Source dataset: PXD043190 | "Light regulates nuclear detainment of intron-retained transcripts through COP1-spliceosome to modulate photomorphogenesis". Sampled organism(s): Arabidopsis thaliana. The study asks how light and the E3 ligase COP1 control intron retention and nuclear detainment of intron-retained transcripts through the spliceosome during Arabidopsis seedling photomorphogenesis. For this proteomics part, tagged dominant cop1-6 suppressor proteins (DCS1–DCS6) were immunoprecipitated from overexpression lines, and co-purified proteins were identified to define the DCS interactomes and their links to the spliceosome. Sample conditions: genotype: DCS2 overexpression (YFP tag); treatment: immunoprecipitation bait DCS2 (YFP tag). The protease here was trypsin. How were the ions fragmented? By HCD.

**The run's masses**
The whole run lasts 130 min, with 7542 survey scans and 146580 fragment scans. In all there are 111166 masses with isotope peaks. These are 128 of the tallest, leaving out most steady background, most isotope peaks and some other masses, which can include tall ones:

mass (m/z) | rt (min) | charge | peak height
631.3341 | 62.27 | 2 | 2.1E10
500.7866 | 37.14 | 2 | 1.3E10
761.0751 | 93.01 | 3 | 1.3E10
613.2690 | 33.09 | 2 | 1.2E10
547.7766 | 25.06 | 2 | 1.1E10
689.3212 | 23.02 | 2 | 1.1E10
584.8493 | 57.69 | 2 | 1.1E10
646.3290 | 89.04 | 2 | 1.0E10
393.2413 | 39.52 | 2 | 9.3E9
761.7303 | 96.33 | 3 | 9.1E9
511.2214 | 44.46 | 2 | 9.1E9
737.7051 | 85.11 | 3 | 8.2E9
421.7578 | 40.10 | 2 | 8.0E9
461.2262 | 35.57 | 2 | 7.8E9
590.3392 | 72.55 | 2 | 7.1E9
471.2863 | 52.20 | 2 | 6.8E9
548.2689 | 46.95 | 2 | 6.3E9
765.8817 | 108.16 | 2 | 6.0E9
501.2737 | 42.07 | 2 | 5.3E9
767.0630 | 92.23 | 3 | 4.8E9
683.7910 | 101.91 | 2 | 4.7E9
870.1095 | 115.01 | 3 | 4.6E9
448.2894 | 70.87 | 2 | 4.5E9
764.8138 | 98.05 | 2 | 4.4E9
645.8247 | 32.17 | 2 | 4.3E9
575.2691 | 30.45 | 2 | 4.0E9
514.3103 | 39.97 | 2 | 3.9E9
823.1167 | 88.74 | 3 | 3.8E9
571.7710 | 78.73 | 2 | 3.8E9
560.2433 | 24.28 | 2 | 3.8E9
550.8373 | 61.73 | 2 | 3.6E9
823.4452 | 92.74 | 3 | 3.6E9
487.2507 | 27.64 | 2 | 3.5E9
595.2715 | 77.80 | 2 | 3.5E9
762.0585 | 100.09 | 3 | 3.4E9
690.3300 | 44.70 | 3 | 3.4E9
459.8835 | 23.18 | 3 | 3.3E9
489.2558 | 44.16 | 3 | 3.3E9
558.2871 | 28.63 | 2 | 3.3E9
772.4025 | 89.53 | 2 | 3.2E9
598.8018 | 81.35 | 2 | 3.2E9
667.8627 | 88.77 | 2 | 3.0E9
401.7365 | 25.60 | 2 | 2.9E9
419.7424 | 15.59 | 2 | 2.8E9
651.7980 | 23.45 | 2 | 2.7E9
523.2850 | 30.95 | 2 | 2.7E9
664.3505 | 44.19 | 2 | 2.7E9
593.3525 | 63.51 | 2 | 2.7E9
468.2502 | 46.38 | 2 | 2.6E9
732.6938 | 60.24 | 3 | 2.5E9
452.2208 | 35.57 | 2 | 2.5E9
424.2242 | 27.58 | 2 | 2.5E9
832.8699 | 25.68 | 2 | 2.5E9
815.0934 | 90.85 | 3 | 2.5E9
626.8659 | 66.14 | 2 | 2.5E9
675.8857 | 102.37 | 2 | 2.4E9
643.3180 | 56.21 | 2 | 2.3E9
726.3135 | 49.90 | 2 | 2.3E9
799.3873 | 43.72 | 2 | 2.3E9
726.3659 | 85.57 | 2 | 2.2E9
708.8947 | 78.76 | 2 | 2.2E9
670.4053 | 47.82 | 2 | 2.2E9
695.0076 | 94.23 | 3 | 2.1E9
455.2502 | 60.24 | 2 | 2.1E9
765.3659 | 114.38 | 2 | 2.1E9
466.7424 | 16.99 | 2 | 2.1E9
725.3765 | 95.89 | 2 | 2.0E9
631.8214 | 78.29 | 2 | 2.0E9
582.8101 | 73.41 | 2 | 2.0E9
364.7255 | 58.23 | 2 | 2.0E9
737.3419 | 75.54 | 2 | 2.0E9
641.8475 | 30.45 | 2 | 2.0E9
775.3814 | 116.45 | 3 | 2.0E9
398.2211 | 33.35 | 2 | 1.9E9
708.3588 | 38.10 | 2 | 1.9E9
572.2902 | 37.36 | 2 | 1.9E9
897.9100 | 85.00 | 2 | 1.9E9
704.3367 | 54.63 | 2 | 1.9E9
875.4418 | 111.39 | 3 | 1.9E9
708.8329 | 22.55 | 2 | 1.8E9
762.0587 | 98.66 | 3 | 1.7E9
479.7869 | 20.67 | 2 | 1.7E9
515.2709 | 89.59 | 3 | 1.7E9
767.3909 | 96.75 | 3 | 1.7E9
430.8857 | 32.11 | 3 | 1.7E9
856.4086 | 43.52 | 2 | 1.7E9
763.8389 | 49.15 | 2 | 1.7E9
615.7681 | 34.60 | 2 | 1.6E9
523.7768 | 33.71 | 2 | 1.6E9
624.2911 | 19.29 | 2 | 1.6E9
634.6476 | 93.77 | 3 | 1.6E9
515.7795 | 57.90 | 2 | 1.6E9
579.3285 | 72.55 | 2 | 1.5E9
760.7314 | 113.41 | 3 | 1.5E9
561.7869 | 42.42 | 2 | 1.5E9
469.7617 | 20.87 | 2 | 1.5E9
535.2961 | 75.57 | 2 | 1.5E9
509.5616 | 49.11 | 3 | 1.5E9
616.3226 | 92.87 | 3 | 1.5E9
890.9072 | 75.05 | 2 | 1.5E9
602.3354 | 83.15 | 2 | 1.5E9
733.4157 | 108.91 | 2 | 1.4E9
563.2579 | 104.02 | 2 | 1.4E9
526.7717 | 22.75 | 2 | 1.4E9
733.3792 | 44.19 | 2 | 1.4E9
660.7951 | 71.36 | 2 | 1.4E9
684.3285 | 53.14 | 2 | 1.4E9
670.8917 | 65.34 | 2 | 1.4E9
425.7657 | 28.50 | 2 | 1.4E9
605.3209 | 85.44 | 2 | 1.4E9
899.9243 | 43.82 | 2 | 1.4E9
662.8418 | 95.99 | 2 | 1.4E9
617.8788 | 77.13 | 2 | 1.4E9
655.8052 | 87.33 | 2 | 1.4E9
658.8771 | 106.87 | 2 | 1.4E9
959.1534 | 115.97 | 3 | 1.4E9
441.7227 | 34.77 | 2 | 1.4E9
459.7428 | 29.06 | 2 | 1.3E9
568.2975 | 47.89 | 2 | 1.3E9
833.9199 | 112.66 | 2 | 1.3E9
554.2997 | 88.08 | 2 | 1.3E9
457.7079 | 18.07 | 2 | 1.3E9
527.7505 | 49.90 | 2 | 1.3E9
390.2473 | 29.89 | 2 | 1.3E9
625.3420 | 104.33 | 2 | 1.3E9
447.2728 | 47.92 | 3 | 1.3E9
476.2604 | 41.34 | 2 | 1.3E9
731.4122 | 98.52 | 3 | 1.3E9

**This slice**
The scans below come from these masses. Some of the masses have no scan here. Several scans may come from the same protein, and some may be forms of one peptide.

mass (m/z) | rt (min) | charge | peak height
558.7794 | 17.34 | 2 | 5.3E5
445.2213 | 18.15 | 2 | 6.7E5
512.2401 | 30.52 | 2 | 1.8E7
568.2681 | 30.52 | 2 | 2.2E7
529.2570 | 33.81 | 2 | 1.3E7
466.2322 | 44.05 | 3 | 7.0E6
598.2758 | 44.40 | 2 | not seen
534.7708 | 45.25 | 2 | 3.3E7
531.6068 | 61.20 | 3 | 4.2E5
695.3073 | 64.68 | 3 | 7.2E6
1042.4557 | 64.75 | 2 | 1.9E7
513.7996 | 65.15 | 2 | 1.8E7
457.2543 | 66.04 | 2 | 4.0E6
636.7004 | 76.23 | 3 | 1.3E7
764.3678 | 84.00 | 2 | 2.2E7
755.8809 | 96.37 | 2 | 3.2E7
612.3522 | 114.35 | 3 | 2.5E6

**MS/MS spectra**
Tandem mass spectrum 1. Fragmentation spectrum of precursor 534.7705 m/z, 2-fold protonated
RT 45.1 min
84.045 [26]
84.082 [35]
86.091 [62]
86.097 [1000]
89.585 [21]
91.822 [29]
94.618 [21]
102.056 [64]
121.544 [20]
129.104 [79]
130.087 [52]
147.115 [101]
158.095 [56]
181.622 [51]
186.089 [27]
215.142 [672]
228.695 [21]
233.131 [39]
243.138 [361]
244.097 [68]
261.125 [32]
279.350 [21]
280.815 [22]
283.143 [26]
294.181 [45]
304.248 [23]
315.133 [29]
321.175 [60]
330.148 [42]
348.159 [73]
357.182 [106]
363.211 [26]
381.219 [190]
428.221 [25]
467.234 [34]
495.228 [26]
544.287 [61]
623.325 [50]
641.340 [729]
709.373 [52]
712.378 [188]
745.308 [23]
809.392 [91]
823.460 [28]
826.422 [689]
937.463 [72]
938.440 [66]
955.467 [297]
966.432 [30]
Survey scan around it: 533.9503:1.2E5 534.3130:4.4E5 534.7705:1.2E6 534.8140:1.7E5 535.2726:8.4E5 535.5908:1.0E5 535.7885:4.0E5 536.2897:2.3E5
Peptide: IENAPYSFK
How sure: 0.99
Protein: chorismate mutase (AT9943_LOCUS18837, A0A7G2FDR8) (or a close relative)
Labelled peaks: 84.045 [E-H2O immonium]; 84.082 [K-NH3 immonium]; 86.097 [L/I immonium]; 102.056 [E immonium]; 129.104 [y(1)-H2O]; 130.087 [y(1)-NH3]; 147.115 [y(1)]; 158.095 [internal NA-CO]; 186.089 [internal NA]; 215.142 [a(2)]; 233.131 [internal PY-CO]; 243.138 [b(2)]; 244.097 [internal EN]; 261.125 [internal PY]; 283.143 [internal NAP]; 315.133 [internal ENA]; 321.175 [y(5)++]; 330.148 [internal PYS-H2O]; 348.159 [internal PYS]; 357.182 [b(3)]; 363.211 [y(3)-H2O]; 381.219 [y(3)]; 428.221 [b(4)]; 495.228 [internal PYSF]; 544.287 [y(4)]; 623.325 [y(5)-H2O]; 641.340 [y(5)]; 712.378 [y(6)]; 809.392 [y(7)-NH3]; 826.422 [y(7)]; 937.463 [y(8)-H2O]; 938.440 [y(8)-NH3]; 955.467 [y(8)]

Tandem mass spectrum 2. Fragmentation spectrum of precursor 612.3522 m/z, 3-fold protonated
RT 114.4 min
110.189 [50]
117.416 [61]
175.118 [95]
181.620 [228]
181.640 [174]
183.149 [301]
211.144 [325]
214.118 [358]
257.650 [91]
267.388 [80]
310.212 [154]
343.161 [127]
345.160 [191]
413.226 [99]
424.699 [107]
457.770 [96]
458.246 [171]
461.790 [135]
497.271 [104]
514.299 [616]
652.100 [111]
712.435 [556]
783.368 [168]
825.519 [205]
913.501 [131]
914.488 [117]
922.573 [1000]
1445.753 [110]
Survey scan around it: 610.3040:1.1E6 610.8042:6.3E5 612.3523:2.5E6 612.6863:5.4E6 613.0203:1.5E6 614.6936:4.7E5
Peptide: VNMILDNLPLVVPIER
How sure: 0.99
Protein: chorismate mutase (AT9943_LOCUS18837, A0A7G2FDR8) (or a close relative)
Labelled peaks: 175.118 [y(1)]; 183.149 [internal LP-CO]; 211.144 [internal LP]; 214.118 [b(2)]; 257.650 [y(4)++]; 310.212 [internal PLV]; 343.161 [internal LDN]; 345.160 [b(3)]; 458.246 [b(4)]; 461.790 [y(8)++]; 497.271 [y(4)-NH3]; 514.299 [y(4)]; 712.435 [y(6)]; 783.368 [b(7)-NH3]; 825.519 [y(7)]; 922.573 [y(8)]

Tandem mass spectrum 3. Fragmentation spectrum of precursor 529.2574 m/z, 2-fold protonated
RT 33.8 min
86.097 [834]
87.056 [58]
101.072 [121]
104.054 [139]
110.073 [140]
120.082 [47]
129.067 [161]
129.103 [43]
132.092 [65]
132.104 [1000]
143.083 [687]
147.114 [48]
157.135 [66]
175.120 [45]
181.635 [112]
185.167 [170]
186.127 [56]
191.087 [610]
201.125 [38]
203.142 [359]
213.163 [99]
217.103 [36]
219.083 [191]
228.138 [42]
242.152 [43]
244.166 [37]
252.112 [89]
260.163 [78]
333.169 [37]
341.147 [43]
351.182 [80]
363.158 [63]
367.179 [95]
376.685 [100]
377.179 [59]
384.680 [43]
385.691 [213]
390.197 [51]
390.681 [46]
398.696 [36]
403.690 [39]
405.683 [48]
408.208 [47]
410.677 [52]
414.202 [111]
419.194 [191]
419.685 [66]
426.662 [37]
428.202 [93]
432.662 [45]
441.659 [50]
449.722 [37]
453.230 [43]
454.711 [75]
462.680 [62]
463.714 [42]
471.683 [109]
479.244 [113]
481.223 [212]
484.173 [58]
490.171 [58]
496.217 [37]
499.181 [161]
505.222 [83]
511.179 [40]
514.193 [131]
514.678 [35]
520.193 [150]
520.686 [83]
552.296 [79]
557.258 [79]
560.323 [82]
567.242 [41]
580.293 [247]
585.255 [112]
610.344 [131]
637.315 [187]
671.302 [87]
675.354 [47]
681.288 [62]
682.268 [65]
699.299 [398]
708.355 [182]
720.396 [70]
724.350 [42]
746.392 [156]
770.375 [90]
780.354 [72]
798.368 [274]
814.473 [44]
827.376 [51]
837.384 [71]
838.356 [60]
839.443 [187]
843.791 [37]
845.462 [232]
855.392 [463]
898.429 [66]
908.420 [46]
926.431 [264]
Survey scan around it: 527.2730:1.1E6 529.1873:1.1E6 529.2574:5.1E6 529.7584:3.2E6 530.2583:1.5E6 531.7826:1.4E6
Peptide: SMTQHNVGAL
How sure: 0.99
Protein: chorismate mutase (AT9943_LOCUS18837, A0A7G2FDR8)
Labelled peaks: 86.097 [L/I immonium]; 87.056 [N immonium]; 101.072 [Q immonium]; 104.054 [M immonium]; 110.073 [H immonium]; 129.067 [internal GA]; 132.104 [y(1)]; 191.087 [a(2)]; 203.142 [y(2)]; 219.083 [b(2)]; 228.138 [internal VGA]; 242.152 [y(3)-H2O]; 252.112 [internal HN]; 260.163 [y(3)]; 341.147 [b(6)-H2O++]; 351.182 [internal HNV]; 367.179 [internal TQH]; 390.681 [b(7)-H2O++]; 408.208 [internal HNVG]; 419.194 [b(8)-H2O++]; 419.685 [b(8)-NH3++]; 428.202 [b(8)++]; 454.711 [b(9)-H2O++]; 463.714 [b(9)++]; 479.244 [internal QHNV]; 481.223 [internal TQHN]; 557.258 [a(5)]; 567.242 [b(5)-H2O]; 585.255 [b(5)]; 610.344 [y(6)]; 671.302 [a(6)]; 681.288 [b(6)-H2O]; 682.268 [b(6)-NH3]; 699.299 [b(6)]; 770.375 [a(7)]; 780.354 [b(7)-H2O]; 798.368 [b(7)]; 837.384 [b(8)-H2O]; 838.356 [b(8)-NH3]; 839.443 [y(8)]; 855.392 [b(8)]; 898.429 [a(9)]; 908.420 [b(9)-H2O]; 926.431 [b(9)]

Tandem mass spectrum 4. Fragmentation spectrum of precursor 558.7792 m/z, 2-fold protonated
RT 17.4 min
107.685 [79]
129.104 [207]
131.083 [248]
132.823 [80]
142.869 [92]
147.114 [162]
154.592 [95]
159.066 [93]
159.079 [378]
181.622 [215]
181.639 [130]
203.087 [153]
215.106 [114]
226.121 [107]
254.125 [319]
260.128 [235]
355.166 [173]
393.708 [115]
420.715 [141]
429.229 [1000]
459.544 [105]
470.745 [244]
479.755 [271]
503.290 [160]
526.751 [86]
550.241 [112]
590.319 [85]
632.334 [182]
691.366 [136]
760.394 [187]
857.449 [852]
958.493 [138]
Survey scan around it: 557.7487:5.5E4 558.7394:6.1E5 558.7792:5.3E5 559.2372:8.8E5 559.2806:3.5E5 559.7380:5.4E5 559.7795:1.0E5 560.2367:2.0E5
Peptide: SATPQEVEQK
How sure: 0.99
Protein: chorismate mutase (AT9943_LOCUS18837, A0A7G2FDR8)
Labelled peaks: 129.104 [y(1)-H2O]; 131.083 [a(2)]; 147.114 [y(1)]; 159.079 [b(2)]; 226.121 [internal PQ]; 260.128 [b(3)]; 355.166 [internal PQE]; 420.715 [y(7)-NH3++]; 429.229 [y(7)++]; 470.745 [y(8)-H2O++]; 479.755 [y(8)++]; 503.290 [y(4)]; 632.334 [y(5)]; 760.394 [y(6)]; 857.449 [y(7)]; 958.493 [y(8)]

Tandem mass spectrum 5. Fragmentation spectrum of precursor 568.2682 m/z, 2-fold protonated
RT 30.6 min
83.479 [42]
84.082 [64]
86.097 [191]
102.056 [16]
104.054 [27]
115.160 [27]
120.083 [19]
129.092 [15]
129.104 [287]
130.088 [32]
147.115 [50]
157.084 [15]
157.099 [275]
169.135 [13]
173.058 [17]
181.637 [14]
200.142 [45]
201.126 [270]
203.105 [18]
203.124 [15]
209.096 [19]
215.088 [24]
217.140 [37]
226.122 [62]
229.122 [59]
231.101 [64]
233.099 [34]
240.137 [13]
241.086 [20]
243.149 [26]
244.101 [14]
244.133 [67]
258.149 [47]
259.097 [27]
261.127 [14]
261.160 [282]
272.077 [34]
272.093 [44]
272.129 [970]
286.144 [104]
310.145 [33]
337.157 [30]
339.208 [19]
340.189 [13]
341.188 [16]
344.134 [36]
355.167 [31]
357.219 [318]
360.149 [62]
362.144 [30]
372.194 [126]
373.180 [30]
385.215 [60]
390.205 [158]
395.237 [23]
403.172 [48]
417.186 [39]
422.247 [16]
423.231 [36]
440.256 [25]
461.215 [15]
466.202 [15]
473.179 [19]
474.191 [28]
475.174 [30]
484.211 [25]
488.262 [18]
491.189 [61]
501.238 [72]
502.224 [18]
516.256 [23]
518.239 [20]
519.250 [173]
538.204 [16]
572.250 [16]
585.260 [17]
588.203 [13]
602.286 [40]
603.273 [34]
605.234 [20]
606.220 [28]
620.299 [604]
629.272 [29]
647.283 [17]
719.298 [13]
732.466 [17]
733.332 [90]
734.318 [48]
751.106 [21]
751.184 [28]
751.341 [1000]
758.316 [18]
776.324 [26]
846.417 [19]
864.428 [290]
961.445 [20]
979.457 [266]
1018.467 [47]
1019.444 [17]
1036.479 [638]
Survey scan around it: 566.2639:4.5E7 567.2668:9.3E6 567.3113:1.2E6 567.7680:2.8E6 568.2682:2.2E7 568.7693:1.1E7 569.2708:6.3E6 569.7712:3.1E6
Peptide: VGDIMTEENK
How sure: 0.99
Protein: chorismate mutase (AT9943_LOCUS18837, A0A7G2FDR8)
Labelled peaks: 84.082 [K-NH3 immonium]; 86.097 [L/I immonium]; 102.056 [E immonium]; 104.054 [M immonium]; 129.104 [a(2)]; 130.088 [y(1)-NH3]; 147.115 [y(1)]; 157.099 [b(2)]; 173.058 [internal GD]; 201.126 [internal DI-CO]; 203.105 [internal TE-CO]; 215.088 [internal MT-H2O]; 229.122 [internal DI]; 231.101 [internal TE]; 233.099 [internal MT]; 241.086 [internal EE-H2O]; 243.149 [y(2)-H2O]; 244.133 [a(3)]; 259.097 [internal EE]; 261.160 [y(2)]; 272.129 [b(3)]; 286.144 [internal GDI]; 344.134 [internal MTE-H2O]; 357.219 [a(4)]; 360.149 [internal TEE]; 362.144 [internal MTE]; 372.194 [y(3)-H2O]; 373.180 [y(3)-NH3]; 385.215 [b(4)]; 390.205 [y(3)]; 417.186 [internal GDIM]; 461.215 [internal DIMT]; 474.191 [internal TEEN]; 488.262 [a(5)]; 491.189 [internal MTEE]; 501.238 [y(4)-H2O]; 502.224 [y(4)-NH3]; 516.256 [b(5)]; 519.250 [y(4)]; 602.286 [y(5)-H2O]; 603.273 [y(5)-NH3]; 620.299 [y(5)]; 733.332 [y(6)-H2O]; 734.318 [y(6)-NH3]; 751.341 [y(6)]; 846.417 [y(7)-H2O]; 864.428 [y(7)]; 961.445 [y(8)-H2O]; 979.457 [y(8)]; 1018.467 [y(9)-H2O]; 1019.444 [y(9)-NH3]; 1036.479 [y(9)]

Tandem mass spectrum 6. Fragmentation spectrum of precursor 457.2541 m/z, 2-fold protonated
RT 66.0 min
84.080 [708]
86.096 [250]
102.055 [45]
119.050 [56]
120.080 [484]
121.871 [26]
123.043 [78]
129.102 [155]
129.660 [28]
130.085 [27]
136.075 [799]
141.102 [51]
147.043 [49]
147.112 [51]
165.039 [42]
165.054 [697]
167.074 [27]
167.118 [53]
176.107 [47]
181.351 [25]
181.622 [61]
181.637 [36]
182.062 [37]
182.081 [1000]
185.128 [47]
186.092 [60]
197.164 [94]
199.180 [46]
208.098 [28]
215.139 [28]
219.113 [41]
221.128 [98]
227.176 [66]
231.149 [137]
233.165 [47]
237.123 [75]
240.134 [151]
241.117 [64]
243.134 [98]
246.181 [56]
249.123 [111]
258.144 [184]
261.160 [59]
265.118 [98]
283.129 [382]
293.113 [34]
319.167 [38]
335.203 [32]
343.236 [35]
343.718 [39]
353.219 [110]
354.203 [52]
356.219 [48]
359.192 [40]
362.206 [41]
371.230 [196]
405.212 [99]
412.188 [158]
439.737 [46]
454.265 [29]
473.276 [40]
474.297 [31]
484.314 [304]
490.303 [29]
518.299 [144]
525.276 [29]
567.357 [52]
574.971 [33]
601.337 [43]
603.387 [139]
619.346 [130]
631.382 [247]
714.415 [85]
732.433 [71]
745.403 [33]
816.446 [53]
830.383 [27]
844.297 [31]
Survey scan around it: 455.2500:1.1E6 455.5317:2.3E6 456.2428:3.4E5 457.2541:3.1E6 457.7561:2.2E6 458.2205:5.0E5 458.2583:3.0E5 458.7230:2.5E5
Peptide: KEIIFTY
How sure: 0.98
Protein: chorismate mutase (AT9943_LOCUS18837, A0A7G2FDR8) (or a close relative)
Labelled peaks: 84.080 [K-NH3 immonium]; 86.096 [L/I immonium]; 102.055 [E immonium]; 120.080 [F immonium]; 136.075 [Y immonium]; 182.081 [y(1)]; 199.180 [internal II-CO]; 215.139 [internal EI-CO]; 221.128 [internal FT-CO]; 227.176 [internal II]; 233.165 [internal IF-CO]; 240.134 [b(2)-H2O]; 241.117 [b(2)-NH3]; 243.134 [internal EI]; 249.123 [internal FT]; 258.144 [b(2)]; 261.160 [internal IF]; 265.118 [y(2)-H2O]; 283.129 [y(2)]; 343.236 [a(3)]; 353.219 [b(3)-H2O]; 354.203 [b(3)-NH3]; 356.219 [internal EII]; 362.206 [internal IFT]; 371.230 [b(3)]; 412.188 [y(3)-H2O]; 484.314 [b(4)]; 525.276 [y(4)-H2O]; 603.387 [a(5)]; 631.382 [b(5)]; 714.415 [b(6)-H2O]; 732.433 [b(6)]

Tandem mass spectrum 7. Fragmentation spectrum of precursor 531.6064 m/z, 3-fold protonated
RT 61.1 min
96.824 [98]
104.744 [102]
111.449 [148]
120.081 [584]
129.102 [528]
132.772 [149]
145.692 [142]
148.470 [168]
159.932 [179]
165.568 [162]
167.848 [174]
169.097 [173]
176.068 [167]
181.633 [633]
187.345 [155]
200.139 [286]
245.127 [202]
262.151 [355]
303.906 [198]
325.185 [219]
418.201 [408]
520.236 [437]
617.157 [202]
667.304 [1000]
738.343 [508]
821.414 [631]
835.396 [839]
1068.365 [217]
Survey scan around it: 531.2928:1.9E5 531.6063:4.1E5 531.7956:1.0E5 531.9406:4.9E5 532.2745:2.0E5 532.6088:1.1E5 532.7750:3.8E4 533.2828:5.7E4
Peptide: AKFPLNSPAFEESR
How sure: 0.90
Protein: chorismate mutase (AT9943_LOCUS18837, A0A7G2FDR8)
Labelled peaks: 120.081 [F immonium]; 169.097 [internal PA]; 200.139 [b(2)]; 245.127 [y(2)-NH3]; 262.151 [y(2)]; 325.185 [internal PLN]; 418.201 [y(7)++]; 520.236 [y(4)]; 667.304 [y(5)]; 738.343 [y(6)]; 835.396 [y(7)]

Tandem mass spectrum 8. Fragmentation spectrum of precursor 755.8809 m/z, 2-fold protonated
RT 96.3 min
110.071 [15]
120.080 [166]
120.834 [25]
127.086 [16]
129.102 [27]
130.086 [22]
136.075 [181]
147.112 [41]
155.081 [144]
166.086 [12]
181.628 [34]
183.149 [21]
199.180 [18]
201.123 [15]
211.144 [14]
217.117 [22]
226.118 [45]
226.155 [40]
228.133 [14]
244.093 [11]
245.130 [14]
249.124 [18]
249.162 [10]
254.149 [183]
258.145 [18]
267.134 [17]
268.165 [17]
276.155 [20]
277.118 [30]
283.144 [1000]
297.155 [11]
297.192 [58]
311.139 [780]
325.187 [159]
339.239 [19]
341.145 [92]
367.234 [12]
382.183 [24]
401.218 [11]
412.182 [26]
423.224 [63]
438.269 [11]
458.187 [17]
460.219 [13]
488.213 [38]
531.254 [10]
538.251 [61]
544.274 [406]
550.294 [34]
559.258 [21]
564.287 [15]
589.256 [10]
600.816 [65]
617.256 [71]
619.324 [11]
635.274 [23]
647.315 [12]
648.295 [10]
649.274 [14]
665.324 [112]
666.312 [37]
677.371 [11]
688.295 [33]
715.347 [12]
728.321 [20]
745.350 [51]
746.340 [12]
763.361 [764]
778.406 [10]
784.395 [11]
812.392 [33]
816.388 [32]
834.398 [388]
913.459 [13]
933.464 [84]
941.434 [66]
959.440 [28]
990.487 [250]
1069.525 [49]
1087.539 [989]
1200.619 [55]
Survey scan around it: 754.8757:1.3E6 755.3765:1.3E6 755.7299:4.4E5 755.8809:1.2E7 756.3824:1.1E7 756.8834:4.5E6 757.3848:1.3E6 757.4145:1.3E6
Peptide: FYLPGVAPQDFEK
How sure: 0.99
Protein: chorismate mutase (AT9943_LOCUS18837, A0A7G2FDR8) (or a close relative)
Labelled peaks: 120.080 [F immonium]; 127.086 [internal PG-CO]; 129.102 [y(1)-H2O]; 130.086 [y(1)-NH3]; 136.075 [Y immonium]; 147.112 [y(1)]; 155.081 [internal PG]; 183.149 [internal LP-CO]; 211.144 [internal LP]; 226.118 [internal PQ]; 228.133 [internal GVA]; 244.093 [internal QD]; 249.124 [internal FE-CO]; 254.149 [internal PGV]; 258.145 [y(2)-H2O]; 268.165 [internal LPG]; 276.155 [y(2)]; 277.118 [internal FE]; 283.144 [a(2)]; 297.155 [internal APQ]; 311.139 [b(2)]; 325.187 [internal PGVA]; 341.145 [internal PQD]; 367.234 [internal LPGV]; 382.183 [y(6)++]; 412.182 [internal APQD]; 423.224 [y(3)]; 488.213 [internal PQDF]; 538.251 [y(4)]; 544.274 [y(10)++]; 550.294 [internal PGVAPQ]; 600.816 [y(11)++]; 617.256 [internal PQDFE]; 648.295 [y(5)-H2O]; 666.312 [y(5)]; 677.371 [b(6)]; 745.350 [y(6)-H2O]; 746.340 [y(6)-NH3]; 763.361 [y(6)]; 816.388 [y(7)-H2O]; 834.398 [y(7)]; 933.464 [y(8)]; 990.487 [y(9)]; 1069.525 [y(10)-H2O]; 1087.539 [y(10)]; 1200.619 [y(11)]

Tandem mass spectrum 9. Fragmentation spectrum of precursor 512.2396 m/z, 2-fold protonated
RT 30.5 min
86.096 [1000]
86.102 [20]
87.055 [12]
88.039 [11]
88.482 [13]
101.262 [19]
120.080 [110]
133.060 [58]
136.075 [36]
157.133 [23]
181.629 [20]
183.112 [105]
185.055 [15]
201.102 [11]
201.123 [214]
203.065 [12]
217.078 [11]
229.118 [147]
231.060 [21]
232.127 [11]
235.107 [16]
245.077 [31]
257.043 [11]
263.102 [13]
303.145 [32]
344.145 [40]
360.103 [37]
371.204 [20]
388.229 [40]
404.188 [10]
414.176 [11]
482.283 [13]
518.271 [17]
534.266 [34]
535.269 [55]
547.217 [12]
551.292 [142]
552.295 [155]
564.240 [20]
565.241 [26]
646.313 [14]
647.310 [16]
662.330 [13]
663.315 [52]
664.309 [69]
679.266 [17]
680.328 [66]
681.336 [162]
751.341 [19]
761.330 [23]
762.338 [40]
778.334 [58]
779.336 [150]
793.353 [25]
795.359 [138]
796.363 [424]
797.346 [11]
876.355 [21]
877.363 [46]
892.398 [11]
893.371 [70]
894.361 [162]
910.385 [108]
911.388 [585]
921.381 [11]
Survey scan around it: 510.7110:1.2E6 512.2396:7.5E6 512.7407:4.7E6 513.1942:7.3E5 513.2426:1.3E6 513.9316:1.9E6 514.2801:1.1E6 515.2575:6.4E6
Peptide: IDDEYRVN
How sure: 0.99
Protein: chorismate mutase (AT9943_LOCUS18837, A0A7G2FDR8) (or a close relative)
Labelled peaks: 86.096 [L/I immonium]; 87.055 [N immonium]; 88.039 [D immonium]; 133.060 [y(1)]; 136.075 [Y immonium]; 201.123 [a(2)]; 203.065 [internal DD-CO]; 229.118 [b(2)]; 231.060 [internal DD]; 232.127 [y(2)]; 245.077 [internal DE]; 344.145 [b(3)]; 360.103 [internal DDE]; 371.204 [y(3)-NH3]; 388.229 [y(3)]; 534.266 [y(4)-NH3]; 551.292 [y(4)]; 564.240 [internal DEYR]; 662.330 [y(5)-H2O]; 680.328 [y(5)]; 778.334 [y(6)-NH3]; 795.359 [y(6)]; 910.385 [y(7)]

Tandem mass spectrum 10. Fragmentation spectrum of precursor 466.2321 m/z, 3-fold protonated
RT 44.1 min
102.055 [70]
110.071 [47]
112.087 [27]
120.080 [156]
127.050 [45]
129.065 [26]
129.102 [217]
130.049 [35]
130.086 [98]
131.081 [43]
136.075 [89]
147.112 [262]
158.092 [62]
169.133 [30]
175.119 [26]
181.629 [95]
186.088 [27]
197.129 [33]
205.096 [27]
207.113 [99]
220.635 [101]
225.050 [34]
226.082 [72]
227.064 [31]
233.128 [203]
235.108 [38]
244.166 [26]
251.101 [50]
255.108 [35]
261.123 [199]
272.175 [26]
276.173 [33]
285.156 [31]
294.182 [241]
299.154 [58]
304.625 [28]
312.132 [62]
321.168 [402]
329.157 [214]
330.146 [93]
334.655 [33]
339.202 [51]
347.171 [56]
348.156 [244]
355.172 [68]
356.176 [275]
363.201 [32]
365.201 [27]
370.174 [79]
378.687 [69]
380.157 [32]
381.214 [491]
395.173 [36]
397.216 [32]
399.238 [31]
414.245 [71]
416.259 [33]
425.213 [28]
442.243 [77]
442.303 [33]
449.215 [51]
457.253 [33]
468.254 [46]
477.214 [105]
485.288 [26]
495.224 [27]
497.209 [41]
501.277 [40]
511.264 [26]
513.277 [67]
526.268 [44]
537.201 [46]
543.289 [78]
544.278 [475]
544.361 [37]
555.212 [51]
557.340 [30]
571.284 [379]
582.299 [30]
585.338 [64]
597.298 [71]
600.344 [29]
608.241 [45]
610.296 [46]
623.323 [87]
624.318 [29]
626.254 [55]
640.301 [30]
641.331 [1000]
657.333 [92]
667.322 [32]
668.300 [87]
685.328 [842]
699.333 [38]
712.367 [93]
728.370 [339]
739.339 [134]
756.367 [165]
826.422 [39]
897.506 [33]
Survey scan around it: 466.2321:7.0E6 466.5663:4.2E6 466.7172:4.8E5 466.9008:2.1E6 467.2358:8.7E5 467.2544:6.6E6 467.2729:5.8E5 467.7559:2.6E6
Against scan 1, this peptide measures about 328.15 Da heavier. The peaks in common include scan 1's y(1), y(3), y(4), y(5), y(5)++ and y(6). Shifted by that mass: scan 1's b(2) to 571.284 (b(5) here), b(3) to 685.328 (b(6) here), b(4) to 756.367 (b(7) here).
Peptide: GDRIENAPYSFK
How sure: 0.99
Protein: chorismate mutase (AT9943_LOCUS18837, A0A7G2FDR8) (or a close relative)
Labelled peaks: 102.055 [E immonium]; 112.087 [R-NH3 immonium]; 120.080 [F immonium]; 129.102 [y(1)-H2O]; 130.086 [y(1)-NH3]; 136.075 [Y immonium]; 147.112 [y(1)]; 158.092 [internal NA-CO]; 186.088 [internal NA]; 207.113 [internal SF-CO]; 233.128 [internal PY-CO]; 235.108 [internal SF]; 251.101 [internal YS]; 261.123 [internal PY]; 276.173 [y(2)-H2O]; 294.182 [y(2)]; 312.132 [b(3)-NH3]; 321.168 [y(5)++]; 329.157 [b(3)]; 330.146 [internal PYS-H2O]; 334.655 [b(6)-NH3++]; 348.156 [internal PYS]; 363.201 [y(3)-H2O]; 370.174 [b(7)-NH3++]; 378.687 [b(7)++]; 381.214 [y(3)]; 399.238 [internal RIE]; 414.245 [a(4)]; 425.213 [b(4)-NH3]; 442.243 [b(4)]; 495.224 [internal PYSF]; 513.277 [internal RIEN]; 526.268 [y(4)-H2O]; 543.289 [a(5)]; 544.278 [y(4)]; 571.284 [b(5)]; 623.323 [y(5)-H2O]; 641.331 [y(5)]; 657.333 [a(6)]; 667.322 [b(6)-H2O]; 668.300 [b(6)-NH3]; 685.328 [b(6)]; 712.367 [y(6)]; 728.370 [a(7)]; 739.339 [b(7)-NH3]; 756.367 [b(7)]

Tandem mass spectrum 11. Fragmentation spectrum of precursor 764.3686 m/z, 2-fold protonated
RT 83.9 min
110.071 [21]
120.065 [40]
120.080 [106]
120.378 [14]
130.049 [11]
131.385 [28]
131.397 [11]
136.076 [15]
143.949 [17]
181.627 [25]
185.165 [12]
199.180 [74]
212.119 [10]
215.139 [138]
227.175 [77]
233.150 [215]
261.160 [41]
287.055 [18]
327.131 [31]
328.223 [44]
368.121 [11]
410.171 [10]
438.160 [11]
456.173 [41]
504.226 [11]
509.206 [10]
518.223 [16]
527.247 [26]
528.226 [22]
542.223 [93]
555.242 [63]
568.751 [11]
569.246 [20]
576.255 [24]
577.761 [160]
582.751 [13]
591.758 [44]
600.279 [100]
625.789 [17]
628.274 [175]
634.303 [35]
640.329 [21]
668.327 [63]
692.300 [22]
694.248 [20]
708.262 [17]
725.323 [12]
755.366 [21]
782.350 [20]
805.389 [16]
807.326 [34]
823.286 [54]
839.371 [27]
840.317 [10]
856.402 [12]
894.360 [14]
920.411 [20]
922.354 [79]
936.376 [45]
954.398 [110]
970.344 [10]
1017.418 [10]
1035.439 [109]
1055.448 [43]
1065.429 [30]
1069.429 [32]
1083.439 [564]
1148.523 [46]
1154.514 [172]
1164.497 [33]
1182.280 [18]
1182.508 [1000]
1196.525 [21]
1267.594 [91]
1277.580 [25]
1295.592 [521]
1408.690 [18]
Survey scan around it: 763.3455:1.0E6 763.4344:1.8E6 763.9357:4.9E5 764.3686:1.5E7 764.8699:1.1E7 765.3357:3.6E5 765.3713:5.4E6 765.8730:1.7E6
Peptide: FLDDHPGGDEVILT
How sure: 0.99
Protein: Cytochrome B5 isoform D (CYTB5-D, Q9ZWT2)
Labelled peaks: 110.071 [H immonium]; 120.065 [y(1)]; 120.080 [F immonium]; 199.180 [internal IL-CO]; 215.139 [y(2)-H2O]; 227.175 [internal IL]; 233.150 [y(2)]; 261.160 [b(2)]; 327.131 [internal PGGD]; 328.223 [y(3)-H2O]; 368.121 [internal DDH]; 456.173 [internal PGGDE]; 542.223 [b(10)++]; 555.242 [internal PGGDEV]; 582.751 [b(11)-H2O++]; 591.758 [b(11)++]; 600.279 [a(5)]; 628.274 [b(5)]; 725.323 [b(6)]; 755.366 [precursor-H2O++]; 782.350 [b(7)]; 839.371 [b(8)]; 954.398 [b(9)]; 1055.448 [a(10)]; 1065.429 [b(10)-H2O]; 1083.439 [b(10)]; 1154.514 [a(11)]; 1164.497 [b(11)-H2O]; 1182.508 [b(11)]; 1267.594 [a(12)]; 1277.580 [b(12)-H2O]; 1295.592 [b(12)]

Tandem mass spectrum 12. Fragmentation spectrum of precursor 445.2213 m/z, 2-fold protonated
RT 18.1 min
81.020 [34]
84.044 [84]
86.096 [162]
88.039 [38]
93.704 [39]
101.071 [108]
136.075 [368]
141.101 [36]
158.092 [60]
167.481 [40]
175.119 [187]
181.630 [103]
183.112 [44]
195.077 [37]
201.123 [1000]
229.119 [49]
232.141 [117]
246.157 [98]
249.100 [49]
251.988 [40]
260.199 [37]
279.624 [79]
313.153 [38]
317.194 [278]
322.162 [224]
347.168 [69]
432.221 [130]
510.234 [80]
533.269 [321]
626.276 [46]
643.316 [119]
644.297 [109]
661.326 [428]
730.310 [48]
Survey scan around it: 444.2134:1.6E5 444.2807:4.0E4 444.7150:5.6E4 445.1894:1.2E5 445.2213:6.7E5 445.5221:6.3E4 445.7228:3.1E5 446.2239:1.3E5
Peptide: DIQTDAAR
How sure: 0.99
Protein: chorismate mutase (AT9943_LOCUS18837, A0A7G2FDR8)
Labelled peaks: 84.044 [Q-NH3 immonium]; 86.096 [L/I immonium]; 88.039 [a(1)]; 101.071 [Q immonium]; 158.092 [y(1)-NH3]; 175.119 [y(1)]; 201.123 [a(2)]; 229.119 [b(2)]; 246.157 [y(2)]; 317.194 [y(3)]; 322.162 [y(6)-H2O++]; 432.221 [y(4)]; 533.269 [y(5)]; 626.276 [b(6)-H2O]; 643.316 [y(6)-H2O]; 661.326 [y(6)]

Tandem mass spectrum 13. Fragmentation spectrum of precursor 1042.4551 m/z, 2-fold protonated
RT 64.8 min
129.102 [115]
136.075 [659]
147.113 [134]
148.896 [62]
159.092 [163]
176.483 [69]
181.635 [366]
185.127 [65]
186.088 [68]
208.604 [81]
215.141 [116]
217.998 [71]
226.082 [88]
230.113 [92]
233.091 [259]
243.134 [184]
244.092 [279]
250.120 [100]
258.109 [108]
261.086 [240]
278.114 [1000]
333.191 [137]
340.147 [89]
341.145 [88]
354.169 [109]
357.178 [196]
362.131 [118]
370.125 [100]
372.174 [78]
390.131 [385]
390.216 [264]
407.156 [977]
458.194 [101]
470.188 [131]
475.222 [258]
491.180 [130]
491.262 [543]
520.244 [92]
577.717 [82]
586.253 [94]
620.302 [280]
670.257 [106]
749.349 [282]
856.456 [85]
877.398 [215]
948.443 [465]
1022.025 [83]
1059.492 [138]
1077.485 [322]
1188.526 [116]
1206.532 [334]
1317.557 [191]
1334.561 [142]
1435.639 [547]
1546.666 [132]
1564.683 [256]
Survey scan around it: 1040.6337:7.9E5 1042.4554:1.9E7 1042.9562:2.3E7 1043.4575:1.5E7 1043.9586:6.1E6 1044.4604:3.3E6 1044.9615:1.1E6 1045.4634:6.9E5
Peptide: YNELETQEEAQEETGWK
How sure: 0.99
Protein: chorismate mutase (AT9943_LOCUS18837, A0A7G2FDR8) (or a close relative)
Labelled peaks: 129.102 [y(1)-H2O]; 136.075 [Y immonium]; 147.113 [y(1)]; 159.092 [W immonium]; 215.141 [internal EL-CO]; 226.082 [internal NE-H2O]; 230.113 [internal TQ]; 243.134 [internal EL]; 244.092 [internal NE]; 250.120 [a(2)]; 258.109 [internal QE]; 261.086 [b(2)-NH3]; 278.114 [b(2)]; 333.191 [y(2)]; 354.169 [internal ELE-H2O]; 357.178 [internal NEL]; 372.174 [internal ELE]; 390.131 [b(3)-NH3]; 390.216 [y(3)]; 407.156 [b(3)]; 491.262 [y(4)]; 520.244 [b(4)]; 620.302 [y(5)]; 749.349 [y(6)]; 877.398 [y(7)]; 948.443 [y(8)]; 1059.492 [y(9)-H2O]; 1077.485 [y(9)]; 1188.526 [y(10)-H2O]; 1206.532 [y(10)]; 1317.557 [b(11)-H2O]; 1435.639 [y(12)]; 1546.666 [y(13)-H2O]; 1564.683 [y(13)]

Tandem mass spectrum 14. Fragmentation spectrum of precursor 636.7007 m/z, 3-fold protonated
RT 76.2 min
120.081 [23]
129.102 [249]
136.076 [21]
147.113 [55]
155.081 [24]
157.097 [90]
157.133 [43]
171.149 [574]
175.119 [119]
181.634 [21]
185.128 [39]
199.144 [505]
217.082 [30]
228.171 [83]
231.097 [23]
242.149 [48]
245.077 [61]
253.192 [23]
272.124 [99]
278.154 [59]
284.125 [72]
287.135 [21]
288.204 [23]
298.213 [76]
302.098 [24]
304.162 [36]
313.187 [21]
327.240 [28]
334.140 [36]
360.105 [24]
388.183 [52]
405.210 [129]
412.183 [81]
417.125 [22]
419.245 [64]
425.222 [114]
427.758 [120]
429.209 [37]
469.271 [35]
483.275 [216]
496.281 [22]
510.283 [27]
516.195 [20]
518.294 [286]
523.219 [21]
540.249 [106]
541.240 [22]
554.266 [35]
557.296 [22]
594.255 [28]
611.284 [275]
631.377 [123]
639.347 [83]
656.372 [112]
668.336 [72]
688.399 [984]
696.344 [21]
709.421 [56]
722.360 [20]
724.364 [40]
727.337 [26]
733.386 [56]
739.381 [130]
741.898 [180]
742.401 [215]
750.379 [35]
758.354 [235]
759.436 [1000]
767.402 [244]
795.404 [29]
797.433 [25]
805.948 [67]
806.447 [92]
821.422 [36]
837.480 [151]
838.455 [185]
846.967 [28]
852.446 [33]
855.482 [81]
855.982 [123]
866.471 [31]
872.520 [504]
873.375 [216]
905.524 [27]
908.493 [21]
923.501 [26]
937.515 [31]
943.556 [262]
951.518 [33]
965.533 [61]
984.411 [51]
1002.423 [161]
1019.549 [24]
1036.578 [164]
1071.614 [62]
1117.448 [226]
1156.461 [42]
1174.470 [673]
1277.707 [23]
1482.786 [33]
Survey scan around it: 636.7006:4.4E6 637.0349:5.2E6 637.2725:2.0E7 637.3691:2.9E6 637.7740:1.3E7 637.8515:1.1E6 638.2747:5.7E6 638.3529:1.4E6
Peptide: VVVKPGEQQALAGIITER
How sure: 0.99
Protein: chorismate mutase (AT9943_LOCUS18837, A0A7G2FDR8)
Labelled peaks: 155.081 [internal PG]; 157.133 [internal AL-CO]; 171.149 [a(2)]; 175.119 [y(1)]; 185.128 [internal AL]; 199.144 [b(2)]; 228.171 [internal VK]; 231.097 [internal TE]; 242.149 [internal LAG]; 284.125 [internal PGE]; 287.135 [y(2)-NH3]; 298.213 [b(3)]; 304.162 [y(2)]; 313.187 [internal QAL]; 327.240 [internal VVK]; 388.183 [y(3)-NH3]; 405.210 [y(3)]; 412.183 [internal PGEQ]; 419.245 [b(8)++]; 427.758 [y(8)-H2O++]; 483.275 [b(9)++]; 510.283 [b(10)-NH3++]; 518.294 [y(4)]; 631.377 [y(5)]; 688.399 [y(6)]; 709.421 [b(7)]; 733.386 [y(14)-NH3++]; 741.898 [y(14)++]; 742.401 [y(14)++ M+1]; 759.436 [y(7)]; 797.433 [y(15)-NH3++]; 805.948 [y(15)++]; 806.447 [y(15)++ M+1]; 837.480 [b(8)]; 846.967 [y(16)-NH3++]; 855.482 [y(16)++]; 855.982 [y(16)++ M+1]; 872.520 [y(8)]; 943.556 [y(9)]; 965.533 [b(9)]; 1019.549 [b(10)-NH3]; 1036.578 [b(10)]; 1071.614 [y(10)]; 1482.786 [y(14)]

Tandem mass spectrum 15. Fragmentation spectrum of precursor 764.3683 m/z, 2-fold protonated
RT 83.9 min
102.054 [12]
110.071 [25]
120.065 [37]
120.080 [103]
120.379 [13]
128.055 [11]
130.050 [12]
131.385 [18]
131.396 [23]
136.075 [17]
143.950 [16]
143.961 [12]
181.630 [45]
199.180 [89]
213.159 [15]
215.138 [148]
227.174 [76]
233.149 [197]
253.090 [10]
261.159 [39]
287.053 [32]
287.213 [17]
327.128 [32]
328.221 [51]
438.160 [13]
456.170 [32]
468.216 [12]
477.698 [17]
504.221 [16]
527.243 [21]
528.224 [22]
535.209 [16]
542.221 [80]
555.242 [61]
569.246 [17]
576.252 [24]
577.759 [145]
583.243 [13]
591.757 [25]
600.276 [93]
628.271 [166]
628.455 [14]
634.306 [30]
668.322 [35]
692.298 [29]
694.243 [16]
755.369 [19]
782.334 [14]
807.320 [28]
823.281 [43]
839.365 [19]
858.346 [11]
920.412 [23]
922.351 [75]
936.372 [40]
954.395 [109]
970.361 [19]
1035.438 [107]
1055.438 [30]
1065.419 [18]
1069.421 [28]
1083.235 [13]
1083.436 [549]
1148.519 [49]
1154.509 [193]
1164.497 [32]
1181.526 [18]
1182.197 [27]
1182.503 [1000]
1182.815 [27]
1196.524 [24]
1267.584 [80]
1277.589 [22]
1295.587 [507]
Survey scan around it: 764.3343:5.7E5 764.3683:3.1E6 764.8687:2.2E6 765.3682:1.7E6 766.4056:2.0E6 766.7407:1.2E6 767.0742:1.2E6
Same precursor as scan 11 and at about the same time. Recurring here: that scan's b(9), b(10), b(10)++, b(11), b(11)++, b(12), y(1) and y(2).
Peptide: FLDDHPGGDEVILT
How sure: 0.99
Protein: Cytochrome B5 isoform D (CYTB5-D, Q9ZWT2)
Labelled peaks: 102.054 [y(1)-H2O]; 110.071 [H immonium]; 120.065 [y(1)]; 120.080 [F immonium]; 199.180 [internal IL-CO]; 213.159 [internal VI]; 215.138 [y(2)-H2O]; 227.174 [internal IL]; 233.149 [y(2)]; 253.090 [internal DH]; 261.159 [b(2)]; 327.128 [internal PGGD]; 328.221 [y(3)-H2O]; 456.170 [internal PGGDE]; 477.698 [b(9)++]; 542.221 [b(10)++]; 555.242 [internal PGGDEV]; 591.757 [b(11)++]; 600.276 [a(5)]; 628.271 [b(5)]; 755.369 [precursor-H2O++]; 839.365 [b(8)]; 936.372 [b(9)-H2O]; 954.395 [b(9)]; 1055.438 [a(10)]; 1065.419 [b(10)-H2O]; 1083.436 [b(10)]; 1154.509 [a(11)]; 1164.497 [b(11)-H2O]; 1182.503 [b(11)]; 1267.584 [y(12)]; 1277.589 [b(12)-H2O]; 1295.587 [b(12)]

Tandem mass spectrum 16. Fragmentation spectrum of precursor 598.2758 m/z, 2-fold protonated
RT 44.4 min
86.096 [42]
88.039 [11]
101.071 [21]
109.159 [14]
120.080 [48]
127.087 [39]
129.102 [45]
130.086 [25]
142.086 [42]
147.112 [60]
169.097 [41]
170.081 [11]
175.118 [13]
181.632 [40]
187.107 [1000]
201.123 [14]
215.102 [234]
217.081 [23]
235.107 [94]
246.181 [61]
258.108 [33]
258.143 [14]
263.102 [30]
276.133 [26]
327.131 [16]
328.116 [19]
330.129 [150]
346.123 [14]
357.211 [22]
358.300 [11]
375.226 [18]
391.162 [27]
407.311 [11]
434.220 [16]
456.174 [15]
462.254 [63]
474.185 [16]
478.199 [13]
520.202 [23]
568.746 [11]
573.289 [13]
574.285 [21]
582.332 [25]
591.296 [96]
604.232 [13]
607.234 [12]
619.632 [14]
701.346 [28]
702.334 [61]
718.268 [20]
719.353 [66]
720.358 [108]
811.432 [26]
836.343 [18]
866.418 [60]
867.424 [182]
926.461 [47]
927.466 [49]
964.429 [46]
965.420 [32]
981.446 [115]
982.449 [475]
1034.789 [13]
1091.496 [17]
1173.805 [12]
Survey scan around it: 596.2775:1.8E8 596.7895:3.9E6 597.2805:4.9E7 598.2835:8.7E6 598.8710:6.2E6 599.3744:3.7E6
Peptide: DVDFQESEVK
How sure: 0.99
Protein: chorismate mutase (AT9943_LOCUS18837, A0A7G2FDR8) (or a close relative)
Labelled peaks: 88.039 [a(1)]; 101.071 [Q immonium]; 120.080 [F immonium]; 129.102 [y(1)-H2O]; 130.086 [y(1)-NH3]; 147.112 [y(1)]; 187.107 [a(2)]; 215.102 [b(2)]; 217.081 [internal ES]; 235.107 [internal DF-CO]; 246.181 [y(2)]; 258.108 [internal QE]; 263.102 [internal DF]; 276.133 [internal FQ]; 330.129 [b(3)]; 346.123 [internal ESE]; 357.211 [y(3)-H2O]; 375.226 [y(3)]; 391.162 [internal DFQ]; 462.254 [y(4)]; 474.185 [internal QESE]; 520.202 [internal DFQE]; 573.289 [y(5)-H2O]; 591.296 [y(5)]; 701.346 [y(6)-H2O]; 702.334 [y(6)-NH3]; 719.353 [y(6)]; 866.418 [y(7)]; 964.429 [y(8)-NH3]; 981.446 [y(8)]

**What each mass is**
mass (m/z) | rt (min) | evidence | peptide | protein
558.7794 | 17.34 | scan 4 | SATPQEVEQK | chorismate mutase (A0A7G2FDR8)
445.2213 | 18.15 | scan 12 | DIQTDAAR | chorismate mutase (A0A7G2FDR8)
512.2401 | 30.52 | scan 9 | IDDEYRVN | chorismate mutase (A0A7G2FDR8) (or a close relative)
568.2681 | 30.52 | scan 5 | VGDIMTEENK | chorismate mutase (A0A7G2FDR8)
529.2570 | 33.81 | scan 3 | SMTQHNVGAL | chorismate mutase (A0A7G2FDR8)
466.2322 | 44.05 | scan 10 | GDRIENAPYSFK | chorismate mutase (A0A7G2FDR8) (or a close relative)
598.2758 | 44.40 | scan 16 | DVDFQESEVK | chorismate mutase (A0A7G2FDR8) (or a close relative)
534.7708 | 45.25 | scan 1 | IENAPYSFK | chorismate mutase (A0A7G2FDR8) (or a close relative)
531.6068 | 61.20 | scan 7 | AKFPLNSPAFEESR | chorismate mutase (A0A7G2FDR8)
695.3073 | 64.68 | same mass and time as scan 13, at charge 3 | YNELETQEEAQEETGWK | chorismate mutase (A0A7G2FDR8) (or a close relative)
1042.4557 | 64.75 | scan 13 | YNELETQEEAQEETGWK | chorismate mutase (A0A7G2FDR8) (or a close relative)
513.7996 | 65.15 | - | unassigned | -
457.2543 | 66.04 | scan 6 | KEIIFTY | chorismate mutase (A0A7G2FDR8) (or a close relative)
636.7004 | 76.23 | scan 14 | VVVKPGEQQALAGIITER | chorismate mutase (A0A7G2FDR8)
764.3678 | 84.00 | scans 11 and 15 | FLDDHPGGDEVILT | CYTB5-D
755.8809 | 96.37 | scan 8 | FYLPGVAPQDFEK | chorismate mutase (A0A7G2FDR8) (or a close relative)
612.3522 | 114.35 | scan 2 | VNMILDNLPLVVPIER | chorismate mutase (A0A7G2FDR8) (or a close relative)

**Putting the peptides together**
- Scans 1, 2, 3, 4, 5, 6, 7, 8, 9, 10, 12, 13, 14 and 16: 14 peptides of chorismate mutase (AT9943_LOCUS18837, A0A7G2FDR8). These scans cover residues 41-54, 367-394, 412-421, 519-531, 577-588, 615-636, 681-688, 727-753 and 803-819 of its 1133 residues. 8 of the peptides could also come from a close relative.